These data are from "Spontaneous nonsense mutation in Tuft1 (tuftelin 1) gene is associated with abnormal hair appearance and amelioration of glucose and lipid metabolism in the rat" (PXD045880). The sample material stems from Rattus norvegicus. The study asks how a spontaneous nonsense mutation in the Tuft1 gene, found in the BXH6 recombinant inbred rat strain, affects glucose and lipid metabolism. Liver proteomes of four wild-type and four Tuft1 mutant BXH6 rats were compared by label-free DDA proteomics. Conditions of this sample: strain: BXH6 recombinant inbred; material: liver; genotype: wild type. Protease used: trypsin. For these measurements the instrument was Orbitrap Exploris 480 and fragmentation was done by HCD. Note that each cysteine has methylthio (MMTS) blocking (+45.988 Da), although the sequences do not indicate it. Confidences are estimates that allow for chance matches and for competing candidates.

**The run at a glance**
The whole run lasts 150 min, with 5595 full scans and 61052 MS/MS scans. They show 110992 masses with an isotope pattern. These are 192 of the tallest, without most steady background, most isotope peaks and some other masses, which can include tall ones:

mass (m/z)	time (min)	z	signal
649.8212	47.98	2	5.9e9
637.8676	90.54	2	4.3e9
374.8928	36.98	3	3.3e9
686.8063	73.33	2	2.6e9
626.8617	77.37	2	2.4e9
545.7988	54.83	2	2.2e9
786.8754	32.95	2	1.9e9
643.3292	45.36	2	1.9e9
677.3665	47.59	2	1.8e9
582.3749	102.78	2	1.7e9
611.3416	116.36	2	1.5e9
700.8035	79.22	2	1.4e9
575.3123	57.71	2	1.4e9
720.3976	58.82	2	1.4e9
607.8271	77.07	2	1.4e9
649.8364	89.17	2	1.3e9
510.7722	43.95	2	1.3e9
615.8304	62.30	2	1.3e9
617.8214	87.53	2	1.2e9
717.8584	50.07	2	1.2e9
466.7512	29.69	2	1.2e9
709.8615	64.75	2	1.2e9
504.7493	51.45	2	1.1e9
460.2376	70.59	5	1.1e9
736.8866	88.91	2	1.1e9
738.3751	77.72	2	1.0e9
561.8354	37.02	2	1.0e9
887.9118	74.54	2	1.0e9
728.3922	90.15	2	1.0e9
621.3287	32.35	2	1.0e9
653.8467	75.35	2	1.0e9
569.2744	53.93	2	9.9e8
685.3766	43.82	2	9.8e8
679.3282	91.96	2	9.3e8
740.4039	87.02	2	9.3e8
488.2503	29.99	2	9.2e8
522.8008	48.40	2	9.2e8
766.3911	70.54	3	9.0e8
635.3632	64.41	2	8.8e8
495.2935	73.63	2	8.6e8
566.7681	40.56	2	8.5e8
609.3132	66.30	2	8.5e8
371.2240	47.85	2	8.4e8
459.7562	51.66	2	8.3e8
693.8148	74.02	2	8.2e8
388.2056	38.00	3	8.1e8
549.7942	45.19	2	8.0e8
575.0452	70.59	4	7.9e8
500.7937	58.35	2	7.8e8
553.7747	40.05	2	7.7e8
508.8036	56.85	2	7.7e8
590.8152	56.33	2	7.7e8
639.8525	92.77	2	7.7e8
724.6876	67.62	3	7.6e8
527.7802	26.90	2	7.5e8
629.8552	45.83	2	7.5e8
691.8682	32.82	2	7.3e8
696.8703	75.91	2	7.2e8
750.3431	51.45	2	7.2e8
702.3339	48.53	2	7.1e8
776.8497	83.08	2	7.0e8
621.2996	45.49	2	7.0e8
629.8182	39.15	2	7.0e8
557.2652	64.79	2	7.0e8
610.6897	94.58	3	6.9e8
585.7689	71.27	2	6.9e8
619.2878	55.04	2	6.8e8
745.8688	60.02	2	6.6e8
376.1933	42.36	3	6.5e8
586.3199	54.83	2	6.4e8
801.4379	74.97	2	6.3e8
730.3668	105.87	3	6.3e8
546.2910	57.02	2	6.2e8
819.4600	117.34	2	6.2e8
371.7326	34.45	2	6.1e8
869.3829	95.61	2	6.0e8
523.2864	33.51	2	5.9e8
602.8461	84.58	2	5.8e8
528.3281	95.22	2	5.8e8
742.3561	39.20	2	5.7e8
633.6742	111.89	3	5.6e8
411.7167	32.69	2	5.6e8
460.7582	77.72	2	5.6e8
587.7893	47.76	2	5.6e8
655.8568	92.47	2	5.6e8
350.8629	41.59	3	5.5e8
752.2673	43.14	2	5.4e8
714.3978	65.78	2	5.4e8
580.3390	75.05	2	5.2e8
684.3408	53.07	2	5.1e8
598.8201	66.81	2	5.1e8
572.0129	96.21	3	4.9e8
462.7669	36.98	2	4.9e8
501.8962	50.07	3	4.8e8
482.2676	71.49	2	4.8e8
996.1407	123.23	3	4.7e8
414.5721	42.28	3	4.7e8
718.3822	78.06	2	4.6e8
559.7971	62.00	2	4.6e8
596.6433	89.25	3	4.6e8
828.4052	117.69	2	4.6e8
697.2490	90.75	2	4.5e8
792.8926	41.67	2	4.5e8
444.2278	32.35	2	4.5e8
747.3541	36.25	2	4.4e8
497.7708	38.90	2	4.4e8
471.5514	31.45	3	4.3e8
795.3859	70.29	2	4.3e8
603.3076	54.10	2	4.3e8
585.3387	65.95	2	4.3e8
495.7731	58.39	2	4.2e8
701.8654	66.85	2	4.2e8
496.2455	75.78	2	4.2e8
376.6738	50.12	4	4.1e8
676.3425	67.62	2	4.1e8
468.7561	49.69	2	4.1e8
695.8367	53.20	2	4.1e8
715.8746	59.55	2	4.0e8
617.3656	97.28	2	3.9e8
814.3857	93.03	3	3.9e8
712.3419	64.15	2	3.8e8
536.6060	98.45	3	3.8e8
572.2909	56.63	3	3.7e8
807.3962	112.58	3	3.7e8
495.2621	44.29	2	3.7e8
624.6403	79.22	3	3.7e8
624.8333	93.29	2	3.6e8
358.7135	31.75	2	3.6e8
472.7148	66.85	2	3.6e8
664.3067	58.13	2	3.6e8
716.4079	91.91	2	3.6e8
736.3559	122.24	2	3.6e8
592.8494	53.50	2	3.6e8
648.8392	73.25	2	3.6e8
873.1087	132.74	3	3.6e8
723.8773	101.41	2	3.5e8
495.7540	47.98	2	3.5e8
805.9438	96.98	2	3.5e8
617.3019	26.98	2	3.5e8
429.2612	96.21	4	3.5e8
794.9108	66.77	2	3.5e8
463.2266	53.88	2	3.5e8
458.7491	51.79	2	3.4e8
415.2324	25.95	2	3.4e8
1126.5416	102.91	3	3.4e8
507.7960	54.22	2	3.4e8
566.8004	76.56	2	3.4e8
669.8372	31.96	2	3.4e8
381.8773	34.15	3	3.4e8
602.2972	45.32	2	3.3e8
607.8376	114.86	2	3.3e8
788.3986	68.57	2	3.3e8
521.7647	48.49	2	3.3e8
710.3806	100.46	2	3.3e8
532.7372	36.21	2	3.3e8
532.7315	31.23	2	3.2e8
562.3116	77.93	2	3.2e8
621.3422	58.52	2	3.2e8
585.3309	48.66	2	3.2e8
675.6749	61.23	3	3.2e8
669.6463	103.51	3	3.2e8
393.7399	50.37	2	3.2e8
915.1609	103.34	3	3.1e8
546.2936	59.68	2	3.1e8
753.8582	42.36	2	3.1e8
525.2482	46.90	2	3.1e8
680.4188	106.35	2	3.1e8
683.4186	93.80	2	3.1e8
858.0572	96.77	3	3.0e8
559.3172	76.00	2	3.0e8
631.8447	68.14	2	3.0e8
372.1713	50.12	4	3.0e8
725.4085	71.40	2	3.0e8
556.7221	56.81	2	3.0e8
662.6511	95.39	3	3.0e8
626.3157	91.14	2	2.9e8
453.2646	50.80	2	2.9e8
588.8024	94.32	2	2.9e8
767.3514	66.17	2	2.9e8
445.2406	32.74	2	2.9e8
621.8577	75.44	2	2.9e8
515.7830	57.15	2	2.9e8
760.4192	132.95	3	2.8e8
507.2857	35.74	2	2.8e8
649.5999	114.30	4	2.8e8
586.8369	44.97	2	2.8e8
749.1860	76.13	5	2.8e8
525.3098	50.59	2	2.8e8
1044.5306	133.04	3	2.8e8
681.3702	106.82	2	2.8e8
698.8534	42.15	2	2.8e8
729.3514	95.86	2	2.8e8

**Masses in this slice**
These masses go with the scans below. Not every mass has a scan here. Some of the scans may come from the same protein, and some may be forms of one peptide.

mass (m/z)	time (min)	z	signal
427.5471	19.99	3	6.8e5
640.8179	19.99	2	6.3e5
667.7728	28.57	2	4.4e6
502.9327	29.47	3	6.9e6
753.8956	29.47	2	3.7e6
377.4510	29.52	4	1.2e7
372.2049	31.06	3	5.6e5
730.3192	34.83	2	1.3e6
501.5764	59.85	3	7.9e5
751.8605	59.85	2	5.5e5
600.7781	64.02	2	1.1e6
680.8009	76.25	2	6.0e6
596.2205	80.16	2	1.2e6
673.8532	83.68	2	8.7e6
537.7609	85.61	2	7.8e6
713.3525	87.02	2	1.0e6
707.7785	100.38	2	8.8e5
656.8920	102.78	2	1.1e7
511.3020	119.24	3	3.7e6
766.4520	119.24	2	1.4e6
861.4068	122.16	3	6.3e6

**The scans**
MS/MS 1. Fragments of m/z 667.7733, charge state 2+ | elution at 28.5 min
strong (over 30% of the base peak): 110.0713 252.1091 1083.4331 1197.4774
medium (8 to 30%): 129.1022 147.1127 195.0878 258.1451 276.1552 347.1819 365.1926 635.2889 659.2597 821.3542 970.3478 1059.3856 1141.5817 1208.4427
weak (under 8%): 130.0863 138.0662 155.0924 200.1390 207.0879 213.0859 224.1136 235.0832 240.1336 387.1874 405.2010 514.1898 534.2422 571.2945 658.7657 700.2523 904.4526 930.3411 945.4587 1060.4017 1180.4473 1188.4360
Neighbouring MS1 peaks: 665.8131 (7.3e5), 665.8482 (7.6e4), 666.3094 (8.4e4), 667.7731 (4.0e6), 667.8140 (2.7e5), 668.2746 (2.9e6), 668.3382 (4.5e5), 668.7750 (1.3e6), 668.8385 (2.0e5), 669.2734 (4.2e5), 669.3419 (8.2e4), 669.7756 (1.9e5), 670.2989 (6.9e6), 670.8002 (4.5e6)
Fragment ions: 147.11 = y1 +K, 276.16 = y2 +E, 405.20 = y3 +E, 534.24 = y4 +E, 635.29 = y5 +T, 821.35 = y7 +GE, 970.35 = y8 +C, 1083.43 = y9 +L, 1197.48 = y10 +N, 252.11 = b2 +HN, 365.19 = b3 +L, 514.19 = b4 +C, 700.25 = b6 +GE, 930.34 = b8 +TE, 1059.39 = b9 +E, 1188.44 = b10 +E, 129.10 = y1-H2O, 130.09 = y1-NH3, 258.15 = y2-H2O, 387.19 = y3-H2O, 1180.45 = y10-NH3, 235.08 = b2-NH3, 347.18 = b3-H2O, 224.11 = a2, 658.77 = p-H2O²⁺, 659.26 = p-NH3²⁺, 110.07 = immonium H
Assignment: HNLCGETEEEK
Assignment confidence: confident, 99%
From: Glutathione S-transferase Mu 4 (Gstm4, Q5BK56)

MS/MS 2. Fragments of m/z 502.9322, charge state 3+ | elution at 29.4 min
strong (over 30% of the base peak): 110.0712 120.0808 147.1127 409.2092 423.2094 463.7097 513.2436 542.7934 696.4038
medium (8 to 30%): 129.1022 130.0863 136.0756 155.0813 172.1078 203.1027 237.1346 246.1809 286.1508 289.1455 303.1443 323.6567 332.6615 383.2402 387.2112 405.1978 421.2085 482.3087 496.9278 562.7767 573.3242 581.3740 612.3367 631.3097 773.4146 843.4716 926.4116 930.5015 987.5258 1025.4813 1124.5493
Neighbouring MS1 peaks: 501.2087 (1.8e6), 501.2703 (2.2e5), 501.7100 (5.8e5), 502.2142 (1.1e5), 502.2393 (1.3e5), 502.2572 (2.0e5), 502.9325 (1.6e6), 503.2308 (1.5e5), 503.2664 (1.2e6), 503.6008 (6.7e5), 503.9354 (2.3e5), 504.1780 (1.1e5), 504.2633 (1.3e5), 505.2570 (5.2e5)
Fragment ions: 147.11 = y1 +K, 246.18 = y2 +V, 383.24 = y3 +H, 482.31 = y4 +V, 581.37 = y5 +V, 696.40 = y6 +D, 843.47 = y7 +F, 930.50 = y8 +S, 987.53 = y9 +G, 542.79 = y10²⁺ +P, 286.15 = b2 +ER, 423.21 = b3 +H, 289.15 = b5²⁺ +PG, 332.66 = b6²⁺ +S, 926.41 = b8 +FD, 463.71 = b8²⁺, 1025.48 = b9 +V, 513.24 = b9²⁺, 1124.55 = b10 +V, 562.78 = b10²⁺, 631.31 = b11²⁺ +H, 129.10 = y1-H2O, 130.09 = y1-NH3, 405.20 = b3-H2O, 203.10 = b3-H2O²⁺, 323.66 = b6-H2O²⁺, 496.93 = p-H2O³⁺, 155.08 = internal-PG, 237.13 = internal-VH, 110.07 = immonium H, 120.08 = immonium F
Assignment: ERHPGSFDVVHVK
Assignment confidence: confident, 99%
From: Small ribosomal subunit protein eS4 (Rps4x, P62703)

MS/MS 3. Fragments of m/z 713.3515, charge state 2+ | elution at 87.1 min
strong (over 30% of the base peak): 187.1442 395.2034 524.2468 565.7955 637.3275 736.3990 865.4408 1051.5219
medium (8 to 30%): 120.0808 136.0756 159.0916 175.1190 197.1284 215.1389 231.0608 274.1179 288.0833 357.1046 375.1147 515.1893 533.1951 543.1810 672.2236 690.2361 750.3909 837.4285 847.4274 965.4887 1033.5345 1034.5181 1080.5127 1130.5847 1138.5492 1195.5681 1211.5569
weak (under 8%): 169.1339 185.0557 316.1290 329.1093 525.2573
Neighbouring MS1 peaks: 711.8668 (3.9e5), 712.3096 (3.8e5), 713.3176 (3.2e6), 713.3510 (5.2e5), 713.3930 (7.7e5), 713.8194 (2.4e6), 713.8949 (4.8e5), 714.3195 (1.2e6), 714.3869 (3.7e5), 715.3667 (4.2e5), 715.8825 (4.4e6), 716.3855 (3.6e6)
Fragment ions: 175.12 = y1 +R, 750.39 = y6, 837.43 = y7 +S, 965.49 = y8 +Q, 1080.51 = y9 +D, 1211.56 = y10 +M, 215.14 = b2 +TI, 197.13 = b2-H2O, 187.14 = a2, 120.08 = immonium F
Assignment: TIMDQSISPFMR
Assignment confidence: confident, 99%
From: Sulfotransferase 1C2A (Sult1c2a, Q9WUW9)

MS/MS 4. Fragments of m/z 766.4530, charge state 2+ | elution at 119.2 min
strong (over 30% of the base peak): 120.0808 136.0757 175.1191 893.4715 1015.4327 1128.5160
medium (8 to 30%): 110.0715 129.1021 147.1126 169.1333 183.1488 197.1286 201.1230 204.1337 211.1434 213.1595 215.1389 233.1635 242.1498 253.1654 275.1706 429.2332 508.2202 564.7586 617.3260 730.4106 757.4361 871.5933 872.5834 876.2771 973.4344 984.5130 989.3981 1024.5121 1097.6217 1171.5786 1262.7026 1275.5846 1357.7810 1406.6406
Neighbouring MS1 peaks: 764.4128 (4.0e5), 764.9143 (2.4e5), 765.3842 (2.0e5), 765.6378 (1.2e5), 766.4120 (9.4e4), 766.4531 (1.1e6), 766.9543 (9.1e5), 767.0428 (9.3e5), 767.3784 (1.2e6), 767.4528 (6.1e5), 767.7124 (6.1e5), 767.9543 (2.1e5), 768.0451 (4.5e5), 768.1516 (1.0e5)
Fragment ions: 175.12 = y1 +R, 1262.70 = y10, 1097.62 = b9, 1357.78 = b11 +FL, 253.17 = b2-NH3, 757.44 = p-H2O²⁺, 120.08 = immonium F
Assignment: LRECLPLIIFLR
Assignment confidence: fairly confident, 90%
From: Small ribosomal subunit protein eS4 (Rps4x, P62703)
Likely also present: DGTTHSTSLDLFMYLNEVAGK (3+, m/z 767.04): 147.11 = y1, 204.13 = y2, 275.17 = y3, 617.33 = y6, 730.41 = y7, 893.47 = y8, 1015.43 = b10, 1024.51 = y9, 1128.52 = b11, 1171.58 = y10, 1275.58 = b12

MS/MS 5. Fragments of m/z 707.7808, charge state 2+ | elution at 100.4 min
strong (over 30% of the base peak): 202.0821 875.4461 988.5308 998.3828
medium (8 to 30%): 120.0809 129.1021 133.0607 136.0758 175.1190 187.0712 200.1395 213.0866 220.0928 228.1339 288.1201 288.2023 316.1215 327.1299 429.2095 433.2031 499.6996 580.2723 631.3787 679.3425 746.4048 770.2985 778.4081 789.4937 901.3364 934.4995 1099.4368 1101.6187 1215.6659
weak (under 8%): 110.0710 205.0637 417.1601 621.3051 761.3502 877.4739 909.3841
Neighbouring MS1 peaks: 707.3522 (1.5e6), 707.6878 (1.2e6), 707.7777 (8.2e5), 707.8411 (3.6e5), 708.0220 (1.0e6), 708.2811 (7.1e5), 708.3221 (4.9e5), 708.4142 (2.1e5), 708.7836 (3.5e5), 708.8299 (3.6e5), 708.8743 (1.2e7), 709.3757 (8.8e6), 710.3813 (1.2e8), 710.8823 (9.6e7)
Fragment ions: 175.12 = y1 +R, 288.20 = y2 +L, 621.31 = y5 +SMD, 770.30 = y6 +C, 901.34 = y7 +M, 998.38 = y8 +P, 499.70 = y8²⁺, 1099.44 = y9 +T, 187.07 = b2 +[Acetyl]-SG, 417.16 = b4 +ET, 288.12 = a3
Assignment: [Acetyl]-SGETPMCSMDLR
Assignment confidence: confident, 99%
From: Aquaporin-8 (Aqp8, A6I904)

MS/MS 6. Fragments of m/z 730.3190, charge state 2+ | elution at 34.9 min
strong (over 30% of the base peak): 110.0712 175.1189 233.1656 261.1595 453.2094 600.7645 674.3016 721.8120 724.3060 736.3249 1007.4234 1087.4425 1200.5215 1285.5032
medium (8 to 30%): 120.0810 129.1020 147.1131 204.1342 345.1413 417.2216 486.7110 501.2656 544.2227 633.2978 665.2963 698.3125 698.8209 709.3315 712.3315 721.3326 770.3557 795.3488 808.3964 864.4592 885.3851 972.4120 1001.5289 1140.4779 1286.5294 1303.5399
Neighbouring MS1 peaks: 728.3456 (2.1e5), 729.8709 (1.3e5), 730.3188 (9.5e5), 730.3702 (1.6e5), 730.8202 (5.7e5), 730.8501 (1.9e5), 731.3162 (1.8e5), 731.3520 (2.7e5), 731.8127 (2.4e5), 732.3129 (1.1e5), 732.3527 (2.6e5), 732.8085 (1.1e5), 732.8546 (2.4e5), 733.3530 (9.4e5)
Fragment ions: 175.12 = y1 +R, 453.21 = y3 +YD, 665.30 = y5 +PD, 736.32 = y6 +A, 1140.48 = y10, 1303.54 = y11 +Y, 724.31 = b6, 795.35 = b7 +A, 1007.42 = b9 +PD, 1285.50 = b11 +YD, 721.81 = p-NH3²⁺
Assignment: RYTMGDAPDYDR
Assignment confidence: confident, 99%
From: Glutathione S-transferase Mu 4 (Gstm4, Q5BK56)

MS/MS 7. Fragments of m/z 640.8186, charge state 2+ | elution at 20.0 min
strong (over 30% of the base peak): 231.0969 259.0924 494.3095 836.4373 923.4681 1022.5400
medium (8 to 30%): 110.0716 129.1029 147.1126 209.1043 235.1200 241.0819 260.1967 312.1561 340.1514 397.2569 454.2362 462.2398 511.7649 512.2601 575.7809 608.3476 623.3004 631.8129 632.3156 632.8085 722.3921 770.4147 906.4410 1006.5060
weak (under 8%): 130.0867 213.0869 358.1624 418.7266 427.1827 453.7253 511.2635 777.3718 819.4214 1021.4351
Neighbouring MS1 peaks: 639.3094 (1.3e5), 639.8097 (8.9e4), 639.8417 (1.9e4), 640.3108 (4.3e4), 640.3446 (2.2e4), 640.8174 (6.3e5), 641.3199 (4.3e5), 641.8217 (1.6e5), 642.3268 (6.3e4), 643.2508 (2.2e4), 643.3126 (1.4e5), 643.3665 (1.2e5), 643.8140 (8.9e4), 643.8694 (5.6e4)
Fragment ions: 147.11 = y1 +K, 260.20 = y2 +L, 397.26 = y3 +H, 494.31 = y4 +P, 608.35 = y5 +N, 722.39 = y6 +N, 836.44 = y7 +N, 418.73 = y7²⁺, 923.47 = y8 +S, 462.24 = y8²⁺, 1022.54 = y9 +V, 511.76 = y9²⁺, 259.09 = b2 +EE, 358.16 = b3 +V, 1021.44 = b9, 129.10 = y1-H2O, 130.09 = y1-NH3, 819.42 = y7-NH3, 906.44 = y8-NH3, 453.73 = y8-NH3²⁺, 241.08 = b2-H2O, 340.15 = b3-H2O, 427.18 = b4-H2O, 231.10 = a2, 631.81 = p-H2O²⁺, 235.12 = internal-PH, 110.07 = immonium H, 632.32 = p-H2O²⁺+i
Assignment: EEVSNNNPHLK
Assignment confidence: confident, 99%
From: GrpE protein homolog 1, mitochondrial (Grpel1, P97576)

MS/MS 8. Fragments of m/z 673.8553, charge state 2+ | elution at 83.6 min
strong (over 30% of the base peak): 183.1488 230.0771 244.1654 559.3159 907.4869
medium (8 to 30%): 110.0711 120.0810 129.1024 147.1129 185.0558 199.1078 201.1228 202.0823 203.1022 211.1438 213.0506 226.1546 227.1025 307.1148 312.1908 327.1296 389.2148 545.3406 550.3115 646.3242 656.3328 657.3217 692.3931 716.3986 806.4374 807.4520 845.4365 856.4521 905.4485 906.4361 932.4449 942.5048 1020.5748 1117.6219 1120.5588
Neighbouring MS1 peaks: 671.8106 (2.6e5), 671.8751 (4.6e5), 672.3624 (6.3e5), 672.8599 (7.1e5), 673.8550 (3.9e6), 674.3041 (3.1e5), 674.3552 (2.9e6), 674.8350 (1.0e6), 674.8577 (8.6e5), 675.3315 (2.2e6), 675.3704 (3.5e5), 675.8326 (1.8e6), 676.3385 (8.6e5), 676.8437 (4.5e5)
Fragment ions: 147.11 = y1 +K, 244.17 = y2 +P, 692.39 = y6, 806.44 = y7 +N, 907.49 = y8 +T, 1020.57 = y9 +L, 1117.62 = y10 +P, 559.32 = y10²⁺, 230.08 = b2 +DN, 327.13 = b3 +P, 129.10 = y1-H2O, 226.15 = y2-H2O, 550.31 = y10-H2O²⁺, 213.05 = b2-NH3, 202.08 = a2, 183.15 = internal-PL-CO, 211.14 = internal-PL, 312.19 = internal-PLT, 120.08 = immonium F
Assignment: DNPLTNFSTIPK
Assignment confidence: confident, 99%
From: Sulfotransferase 1C2A (Sult1c2a, Q9WUW9)

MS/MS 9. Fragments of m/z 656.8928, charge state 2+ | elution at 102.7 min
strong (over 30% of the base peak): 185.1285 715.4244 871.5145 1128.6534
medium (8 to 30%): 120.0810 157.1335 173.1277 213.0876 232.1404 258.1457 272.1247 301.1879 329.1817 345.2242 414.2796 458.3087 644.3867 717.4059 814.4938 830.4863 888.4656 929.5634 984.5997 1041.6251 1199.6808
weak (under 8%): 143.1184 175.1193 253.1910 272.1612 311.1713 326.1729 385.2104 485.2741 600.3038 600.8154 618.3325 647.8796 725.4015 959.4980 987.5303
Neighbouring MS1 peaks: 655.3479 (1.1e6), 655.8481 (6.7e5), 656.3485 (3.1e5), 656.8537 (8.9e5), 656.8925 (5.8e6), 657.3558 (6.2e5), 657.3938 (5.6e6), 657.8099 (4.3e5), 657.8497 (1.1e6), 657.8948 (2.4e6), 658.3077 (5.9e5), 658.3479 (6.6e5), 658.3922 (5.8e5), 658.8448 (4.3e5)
Fragment ions: 175.12 = y1 +R, 232.14 = y2 +G, 345.22 = y3 +I, 458.31 = y4 +I, 644.39 = y5 +W, 715.42 = y6 +A, 814.49 = y7 +V, 871.51 = y8 +G, 984.60 = y9 +L, 1041.63 = y10 +G, 1128.65 = y11 +S, 1199.68 = y12 +A, 185.13 = b2 +IA, 272.16 = b3 +S, 329.18 = b4 +G, 311.17 = b4-H2O, 157.13 = a2, 301.19 = a4, 647.88 = p-H2O²⁺, 258.15 = internal-SGL
Assignment: IASGLGVAWIIGR
Assignment confidence: confident, 99%
From: Microsomal glutathione S-transferase 3 (Mgst3, D4ADS4)

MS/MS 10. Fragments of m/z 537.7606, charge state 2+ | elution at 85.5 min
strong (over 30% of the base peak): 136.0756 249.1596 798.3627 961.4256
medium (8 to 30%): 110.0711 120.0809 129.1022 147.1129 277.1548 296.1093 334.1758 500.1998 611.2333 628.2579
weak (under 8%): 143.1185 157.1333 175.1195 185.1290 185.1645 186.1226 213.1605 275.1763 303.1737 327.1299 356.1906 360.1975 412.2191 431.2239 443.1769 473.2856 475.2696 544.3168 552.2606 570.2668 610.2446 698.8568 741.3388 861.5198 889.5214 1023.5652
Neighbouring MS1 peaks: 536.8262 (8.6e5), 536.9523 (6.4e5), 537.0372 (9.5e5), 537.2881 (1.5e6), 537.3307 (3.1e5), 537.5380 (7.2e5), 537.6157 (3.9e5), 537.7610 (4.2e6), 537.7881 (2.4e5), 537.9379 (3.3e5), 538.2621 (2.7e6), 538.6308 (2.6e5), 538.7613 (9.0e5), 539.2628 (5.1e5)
Fragment ions: 147.11 = y1 +K, 296.11 = y2 +C, 443.18 = y3 +F, 500.20 = y4 +G, 628.26 = y5 +Q, 741.34 = y6 +I, 798.36 = y7 +G, 961.43 = y8 +Y, 277.15 = b2 +LY, 334.18 = b3 +G, 129.10 = y1-H2O, 611.23 = y5-NH3, 249.16 = a2, 356.19 = internal-GIQG, 120.08 = immonium F, 136.08 = immonium Y
Assignment: LYGIQGFCK
Assignment confidence: confident, 99%
From: GrpE protein homolog 1, mitochondrial (Grpel1, P97576)

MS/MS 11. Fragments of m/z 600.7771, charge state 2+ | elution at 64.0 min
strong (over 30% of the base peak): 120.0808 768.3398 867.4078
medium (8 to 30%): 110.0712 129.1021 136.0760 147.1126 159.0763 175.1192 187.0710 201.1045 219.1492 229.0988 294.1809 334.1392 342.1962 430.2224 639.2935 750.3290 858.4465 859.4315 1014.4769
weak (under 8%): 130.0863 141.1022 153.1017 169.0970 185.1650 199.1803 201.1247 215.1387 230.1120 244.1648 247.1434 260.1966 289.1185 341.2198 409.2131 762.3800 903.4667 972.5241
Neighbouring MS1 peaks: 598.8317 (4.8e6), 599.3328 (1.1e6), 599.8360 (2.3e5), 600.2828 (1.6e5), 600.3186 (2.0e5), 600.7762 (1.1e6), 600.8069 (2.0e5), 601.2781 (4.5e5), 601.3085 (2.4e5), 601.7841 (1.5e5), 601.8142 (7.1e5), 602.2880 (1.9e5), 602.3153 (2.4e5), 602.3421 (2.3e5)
Fragment ions: 147.11 = y1 +K, 294.18 = y2 +F, 639.29 = y5 +TED, 768.34 = y6 +E, 867.41 = y7 +V, 1014.48 = y8 +F, 187.07 = b2 +DA, 334.14 = b3 +F, 129.10 = y1-H2O, 130.09 = y1-NH3, 750.33 = y6-H2O, 159.08 = a2, 219.15 = internal-FV-CO, 247.14 = internal-FV, 120.08 = immonium F
Assignment: DAFVETEDFK
Assignment confidence: confident, 99%
From: Sphingomyelin phosphodiesterase 2 (Smpd2, Q9ET64)

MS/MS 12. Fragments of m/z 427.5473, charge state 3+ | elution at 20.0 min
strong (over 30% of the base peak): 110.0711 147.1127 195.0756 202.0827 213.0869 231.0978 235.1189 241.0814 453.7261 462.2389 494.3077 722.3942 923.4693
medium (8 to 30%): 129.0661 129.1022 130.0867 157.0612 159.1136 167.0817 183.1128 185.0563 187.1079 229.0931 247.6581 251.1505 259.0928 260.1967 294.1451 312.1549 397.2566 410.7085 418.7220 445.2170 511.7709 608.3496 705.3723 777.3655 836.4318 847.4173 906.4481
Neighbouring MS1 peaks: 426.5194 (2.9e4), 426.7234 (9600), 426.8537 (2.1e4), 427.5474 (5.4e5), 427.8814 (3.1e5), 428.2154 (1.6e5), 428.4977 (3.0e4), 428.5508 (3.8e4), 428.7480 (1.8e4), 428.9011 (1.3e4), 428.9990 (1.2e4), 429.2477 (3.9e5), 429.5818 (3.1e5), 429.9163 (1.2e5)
Same neutral mass as scan 7, at another charge and at about the same time. Shared peaks include scan 7's y4, y5, y6, y7, y7²⁺, y8, y8²⁺ and y9²⁺.
Fragment ions: 147.11 = y1 +K, 260.20 = y2 +L, 397.26 = y3 +H, 494.31 = y4 +P, 247.66 = y4²⁺, 608.35 = y5 +N, 722.39 = y6 +N, 836.43 = y7 +N, 418.72 = y7²⁺, 923.47 = y8 +S, 462.24 = y8²⁺, 511.77 = y9²⁺ +V, 259.09 = b2 +EE, 129.10 = y1-H2O, 130.09 = y1-NH3, 705.37 = y6-NH3, 906.45 = y8-NH3, 453.73 = y8-NH3²⁺, 241.08 = b2-H2O, 231.10 = a2, 159.11 = internal-VS-CO, 187.11 = internal-VS, 202.08 = internal-SN, 229.09 = internal-NN, 235.12 = internal-PH, 251.15 = internal-HL, 110.07 = immonium H
Assignment: EEVSNNNPHLK
Assignment confidence: confident, 99%
From: GrpE protein homolog 1, mitochondrial (Grpel1, P97576)

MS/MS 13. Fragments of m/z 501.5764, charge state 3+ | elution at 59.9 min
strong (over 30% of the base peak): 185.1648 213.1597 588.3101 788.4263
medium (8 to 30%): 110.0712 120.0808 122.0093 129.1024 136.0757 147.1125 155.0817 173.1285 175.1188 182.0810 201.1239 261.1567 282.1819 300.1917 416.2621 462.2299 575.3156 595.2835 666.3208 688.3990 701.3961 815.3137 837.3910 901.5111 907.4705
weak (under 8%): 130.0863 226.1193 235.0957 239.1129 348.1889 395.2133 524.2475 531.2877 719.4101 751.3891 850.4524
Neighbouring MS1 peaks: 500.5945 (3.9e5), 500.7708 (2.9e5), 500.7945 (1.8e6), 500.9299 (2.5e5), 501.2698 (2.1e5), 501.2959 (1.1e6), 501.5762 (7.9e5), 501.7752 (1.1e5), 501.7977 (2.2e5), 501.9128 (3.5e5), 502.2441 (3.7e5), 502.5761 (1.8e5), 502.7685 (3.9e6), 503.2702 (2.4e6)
Fragment ions: 147.11 = y1 +K, 261.16 = y2 +N, 348.19 = y3 +S, 462.23 = y4 +N, 575.32 = y5 +L, 688.40 = y6 +L, 837.39 = y7 +C, 239.11 = b2 +HT, 524.25 = b5 +LDG, 595.28 = b6 +A, 666.32 = b7 +A, 815.31 = b8 +C, 129.10 = y1-H2O, 130.09 = y1-NH3, 110.07 = immonium H
Assignment: HTLDGAACLLNSNK
Assignment confidence: confident, 99%
From: MOB-like protein phocein (Mob4, Q9QYW3)

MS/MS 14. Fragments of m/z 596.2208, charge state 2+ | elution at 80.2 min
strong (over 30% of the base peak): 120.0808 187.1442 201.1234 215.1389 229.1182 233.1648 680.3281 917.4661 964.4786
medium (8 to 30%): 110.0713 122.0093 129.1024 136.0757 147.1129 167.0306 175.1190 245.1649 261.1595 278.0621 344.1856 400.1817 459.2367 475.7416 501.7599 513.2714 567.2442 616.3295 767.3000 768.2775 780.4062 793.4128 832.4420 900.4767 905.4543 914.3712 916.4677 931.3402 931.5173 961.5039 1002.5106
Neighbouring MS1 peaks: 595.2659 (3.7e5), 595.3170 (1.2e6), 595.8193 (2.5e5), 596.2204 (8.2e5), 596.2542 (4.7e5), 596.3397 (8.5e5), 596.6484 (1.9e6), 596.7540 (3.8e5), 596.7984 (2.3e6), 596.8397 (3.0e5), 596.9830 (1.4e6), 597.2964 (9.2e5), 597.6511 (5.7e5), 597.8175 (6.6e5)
Fragment ions: 147.11 = y1 +K, 914.37 = y7, 278.06 = b2 +CQ, 767.30 = b6, 129.10 = y1-H2O, 122.01 = a1, 120.08 = immonium F
Assignment: CQFDINECK
Assignment confidence: fairly confident, 90%
From: Vitamin K-dependent protein S (Pros1, P53813)
Likely also present: DIGNIISDAM[Oxidation]K (2+, m/z 596.80): 229.12 = b2, 400.18 = b4, 567.24 = y5, 680.33 = y6, 793.41 = y7, 964.48 = y9

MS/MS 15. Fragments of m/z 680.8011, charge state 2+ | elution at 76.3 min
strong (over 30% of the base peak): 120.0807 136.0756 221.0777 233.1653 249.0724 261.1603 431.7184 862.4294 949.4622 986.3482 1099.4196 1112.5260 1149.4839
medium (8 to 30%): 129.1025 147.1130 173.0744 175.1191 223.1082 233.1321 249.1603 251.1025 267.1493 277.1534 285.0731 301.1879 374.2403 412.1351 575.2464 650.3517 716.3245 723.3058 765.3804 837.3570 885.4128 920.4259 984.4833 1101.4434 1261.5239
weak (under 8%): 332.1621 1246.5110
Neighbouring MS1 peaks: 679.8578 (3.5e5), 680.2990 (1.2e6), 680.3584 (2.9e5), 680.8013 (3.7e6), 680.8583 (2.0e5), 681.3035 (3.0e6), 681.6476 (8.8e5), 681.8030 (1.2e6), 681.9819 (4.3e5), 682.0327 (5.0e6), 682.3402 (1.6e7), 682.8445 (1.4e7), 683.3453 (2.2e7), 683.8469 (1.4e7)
Fragment ions: 147.11 = y1 +K, 374.24 = y3 +NL, 650.35 = y5 +FE, 765.38 = y6 +D, 862.43 = y7 +P, 431.72 = y7²⁺, 949.46 = y8 +S, 1112.53 = y9 +Y, 1261.52 = y10 +C, 249.07 = b2 +VC, 412.14 = b3 +Y, 129.10 = y1-H2O, 221.08 = a2, 223.11 = internal-YS-CO, 251.10 = internal-YS, 716.32 = internal-PDFENL, 120.08 = immonium F, 136.08 = immonium Y
Assignment: VCYSPDFENLK
Assignment confidence: confident, 99%
From: Glutathione S-transferase Mu 4 (Gstm4, Q5BK56)

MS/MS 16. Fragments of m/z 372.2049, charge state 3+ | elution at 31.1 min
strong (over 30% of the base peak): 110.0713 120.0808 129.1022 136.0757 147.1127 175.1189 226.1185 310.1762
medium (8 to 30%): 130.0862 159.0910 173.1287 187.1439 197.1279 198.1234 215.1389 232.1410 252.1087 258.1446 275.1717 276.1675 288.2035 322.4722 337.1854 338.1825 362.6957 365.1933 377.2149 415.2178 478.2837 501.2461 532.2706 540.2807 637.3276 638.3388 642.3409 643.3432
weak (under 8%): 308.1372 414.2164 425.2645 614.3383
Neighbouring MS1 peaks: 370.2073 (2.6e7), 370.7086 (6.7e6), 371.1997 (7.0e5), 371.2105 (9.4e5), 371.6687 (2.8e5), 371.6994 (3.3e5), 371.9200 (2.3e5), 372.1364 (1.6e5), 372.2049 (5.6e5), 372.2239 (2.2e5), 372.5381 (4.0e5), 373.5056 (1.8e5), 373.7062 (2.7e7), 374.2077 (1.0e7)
Fragment ions: 175.12 = y1 +R, 276.17 = y2 +T, 377.21 = y3 +T, 540.28 = y4 +Y, 637.33 = y5 +P, 365.19 = b3 +INH, 478.28 = b4 +L, 110.07 = immonium H, 136.08 = immonium Y
Assignment: INHLPYTTR
Assignment confidence: confident, 99%
From: Transmembrane protein 177 (Tmem177, Q4KM93)

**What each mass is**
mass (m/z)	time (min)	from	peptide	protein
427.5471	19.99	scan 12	EEVSNNNPHLK	Grpel1
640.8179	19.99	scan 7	EEVSNNNPHLK	Grpel1
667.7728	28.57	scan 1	HNLCGETEEEK	Gstm4
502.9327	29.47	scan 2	ERHPGSFDVVHVK	Rps4x
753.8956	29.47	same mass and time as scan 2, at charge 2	ERHPGSFDVVHVK	Rps4x
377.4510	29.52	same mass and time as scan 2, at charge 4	ERHPGSFDVVHVK	Rps4x
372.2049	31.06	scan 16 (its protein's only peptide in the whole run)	INHLPYTTR	Tmem177 (rests on one peptide)
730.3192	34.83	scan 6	RYTMGDAPDYDR	Gstm4
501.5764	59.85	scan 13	HTLDGAACLLNSNK	Mob4
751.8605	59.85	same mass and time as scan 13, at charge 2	HTLDGAACLLNSNK	Mob4
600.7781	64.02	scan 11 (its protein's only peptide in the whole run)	DAFVETEDFK	Smpd2 (rests on one peptide)
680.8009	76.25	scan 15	VCYSPDFENLK	Gstm4
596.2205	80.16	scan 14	CQFDINECK	Pros1
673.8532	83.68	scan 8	DNPLTNFSTIPK	Sult1c2a
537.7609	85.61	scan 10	LYGIQGFCK	Grpel1
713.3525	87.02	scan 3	TIMDQSISPFMR	Sult1c2a
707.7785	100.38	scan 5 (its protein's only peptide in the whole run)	[Acetyl]-SGETPMCSMDLR	Aqp8 (rests on one peptide)
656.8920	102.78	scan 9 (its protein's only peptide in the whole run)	IASGLGVAWIIGR	Mgst3 (rests on one peptide)
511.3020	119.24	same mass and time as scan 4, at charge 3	LRECLPLIIFLR	Rps4x
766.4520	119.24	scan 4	LRECLPLIIFLR	Rps4x
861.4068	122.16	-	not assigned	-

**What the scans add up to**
- Scans 1, 6 and 15: 3 peptides of Glutathione S-transferase Mu 4 (Gstm4, Q5BK56). These scans cover residues 32-43, 84-94 and 114-124 of its 218 residues.
- Scans 2 and 4: 2 peptides of Small ribosomal subunit protein eS4 (Rps4x, P62703). These scans cover residues 38-49 and 199-211 of its 263 residues.
- Scans 3 and 8: 2 peptides of Sulfotransferase 1C2A (Sult1c2a, Q9WUW9). These scans cover residues 235-258 of its 296 residues.
- Scans 7, 10 and 12: 2 peptides of GrpE protein homolog 1, mitochondrial (Grpel1, P97576). These scans cover residues 101-109 and 128-138 of its 217 residues.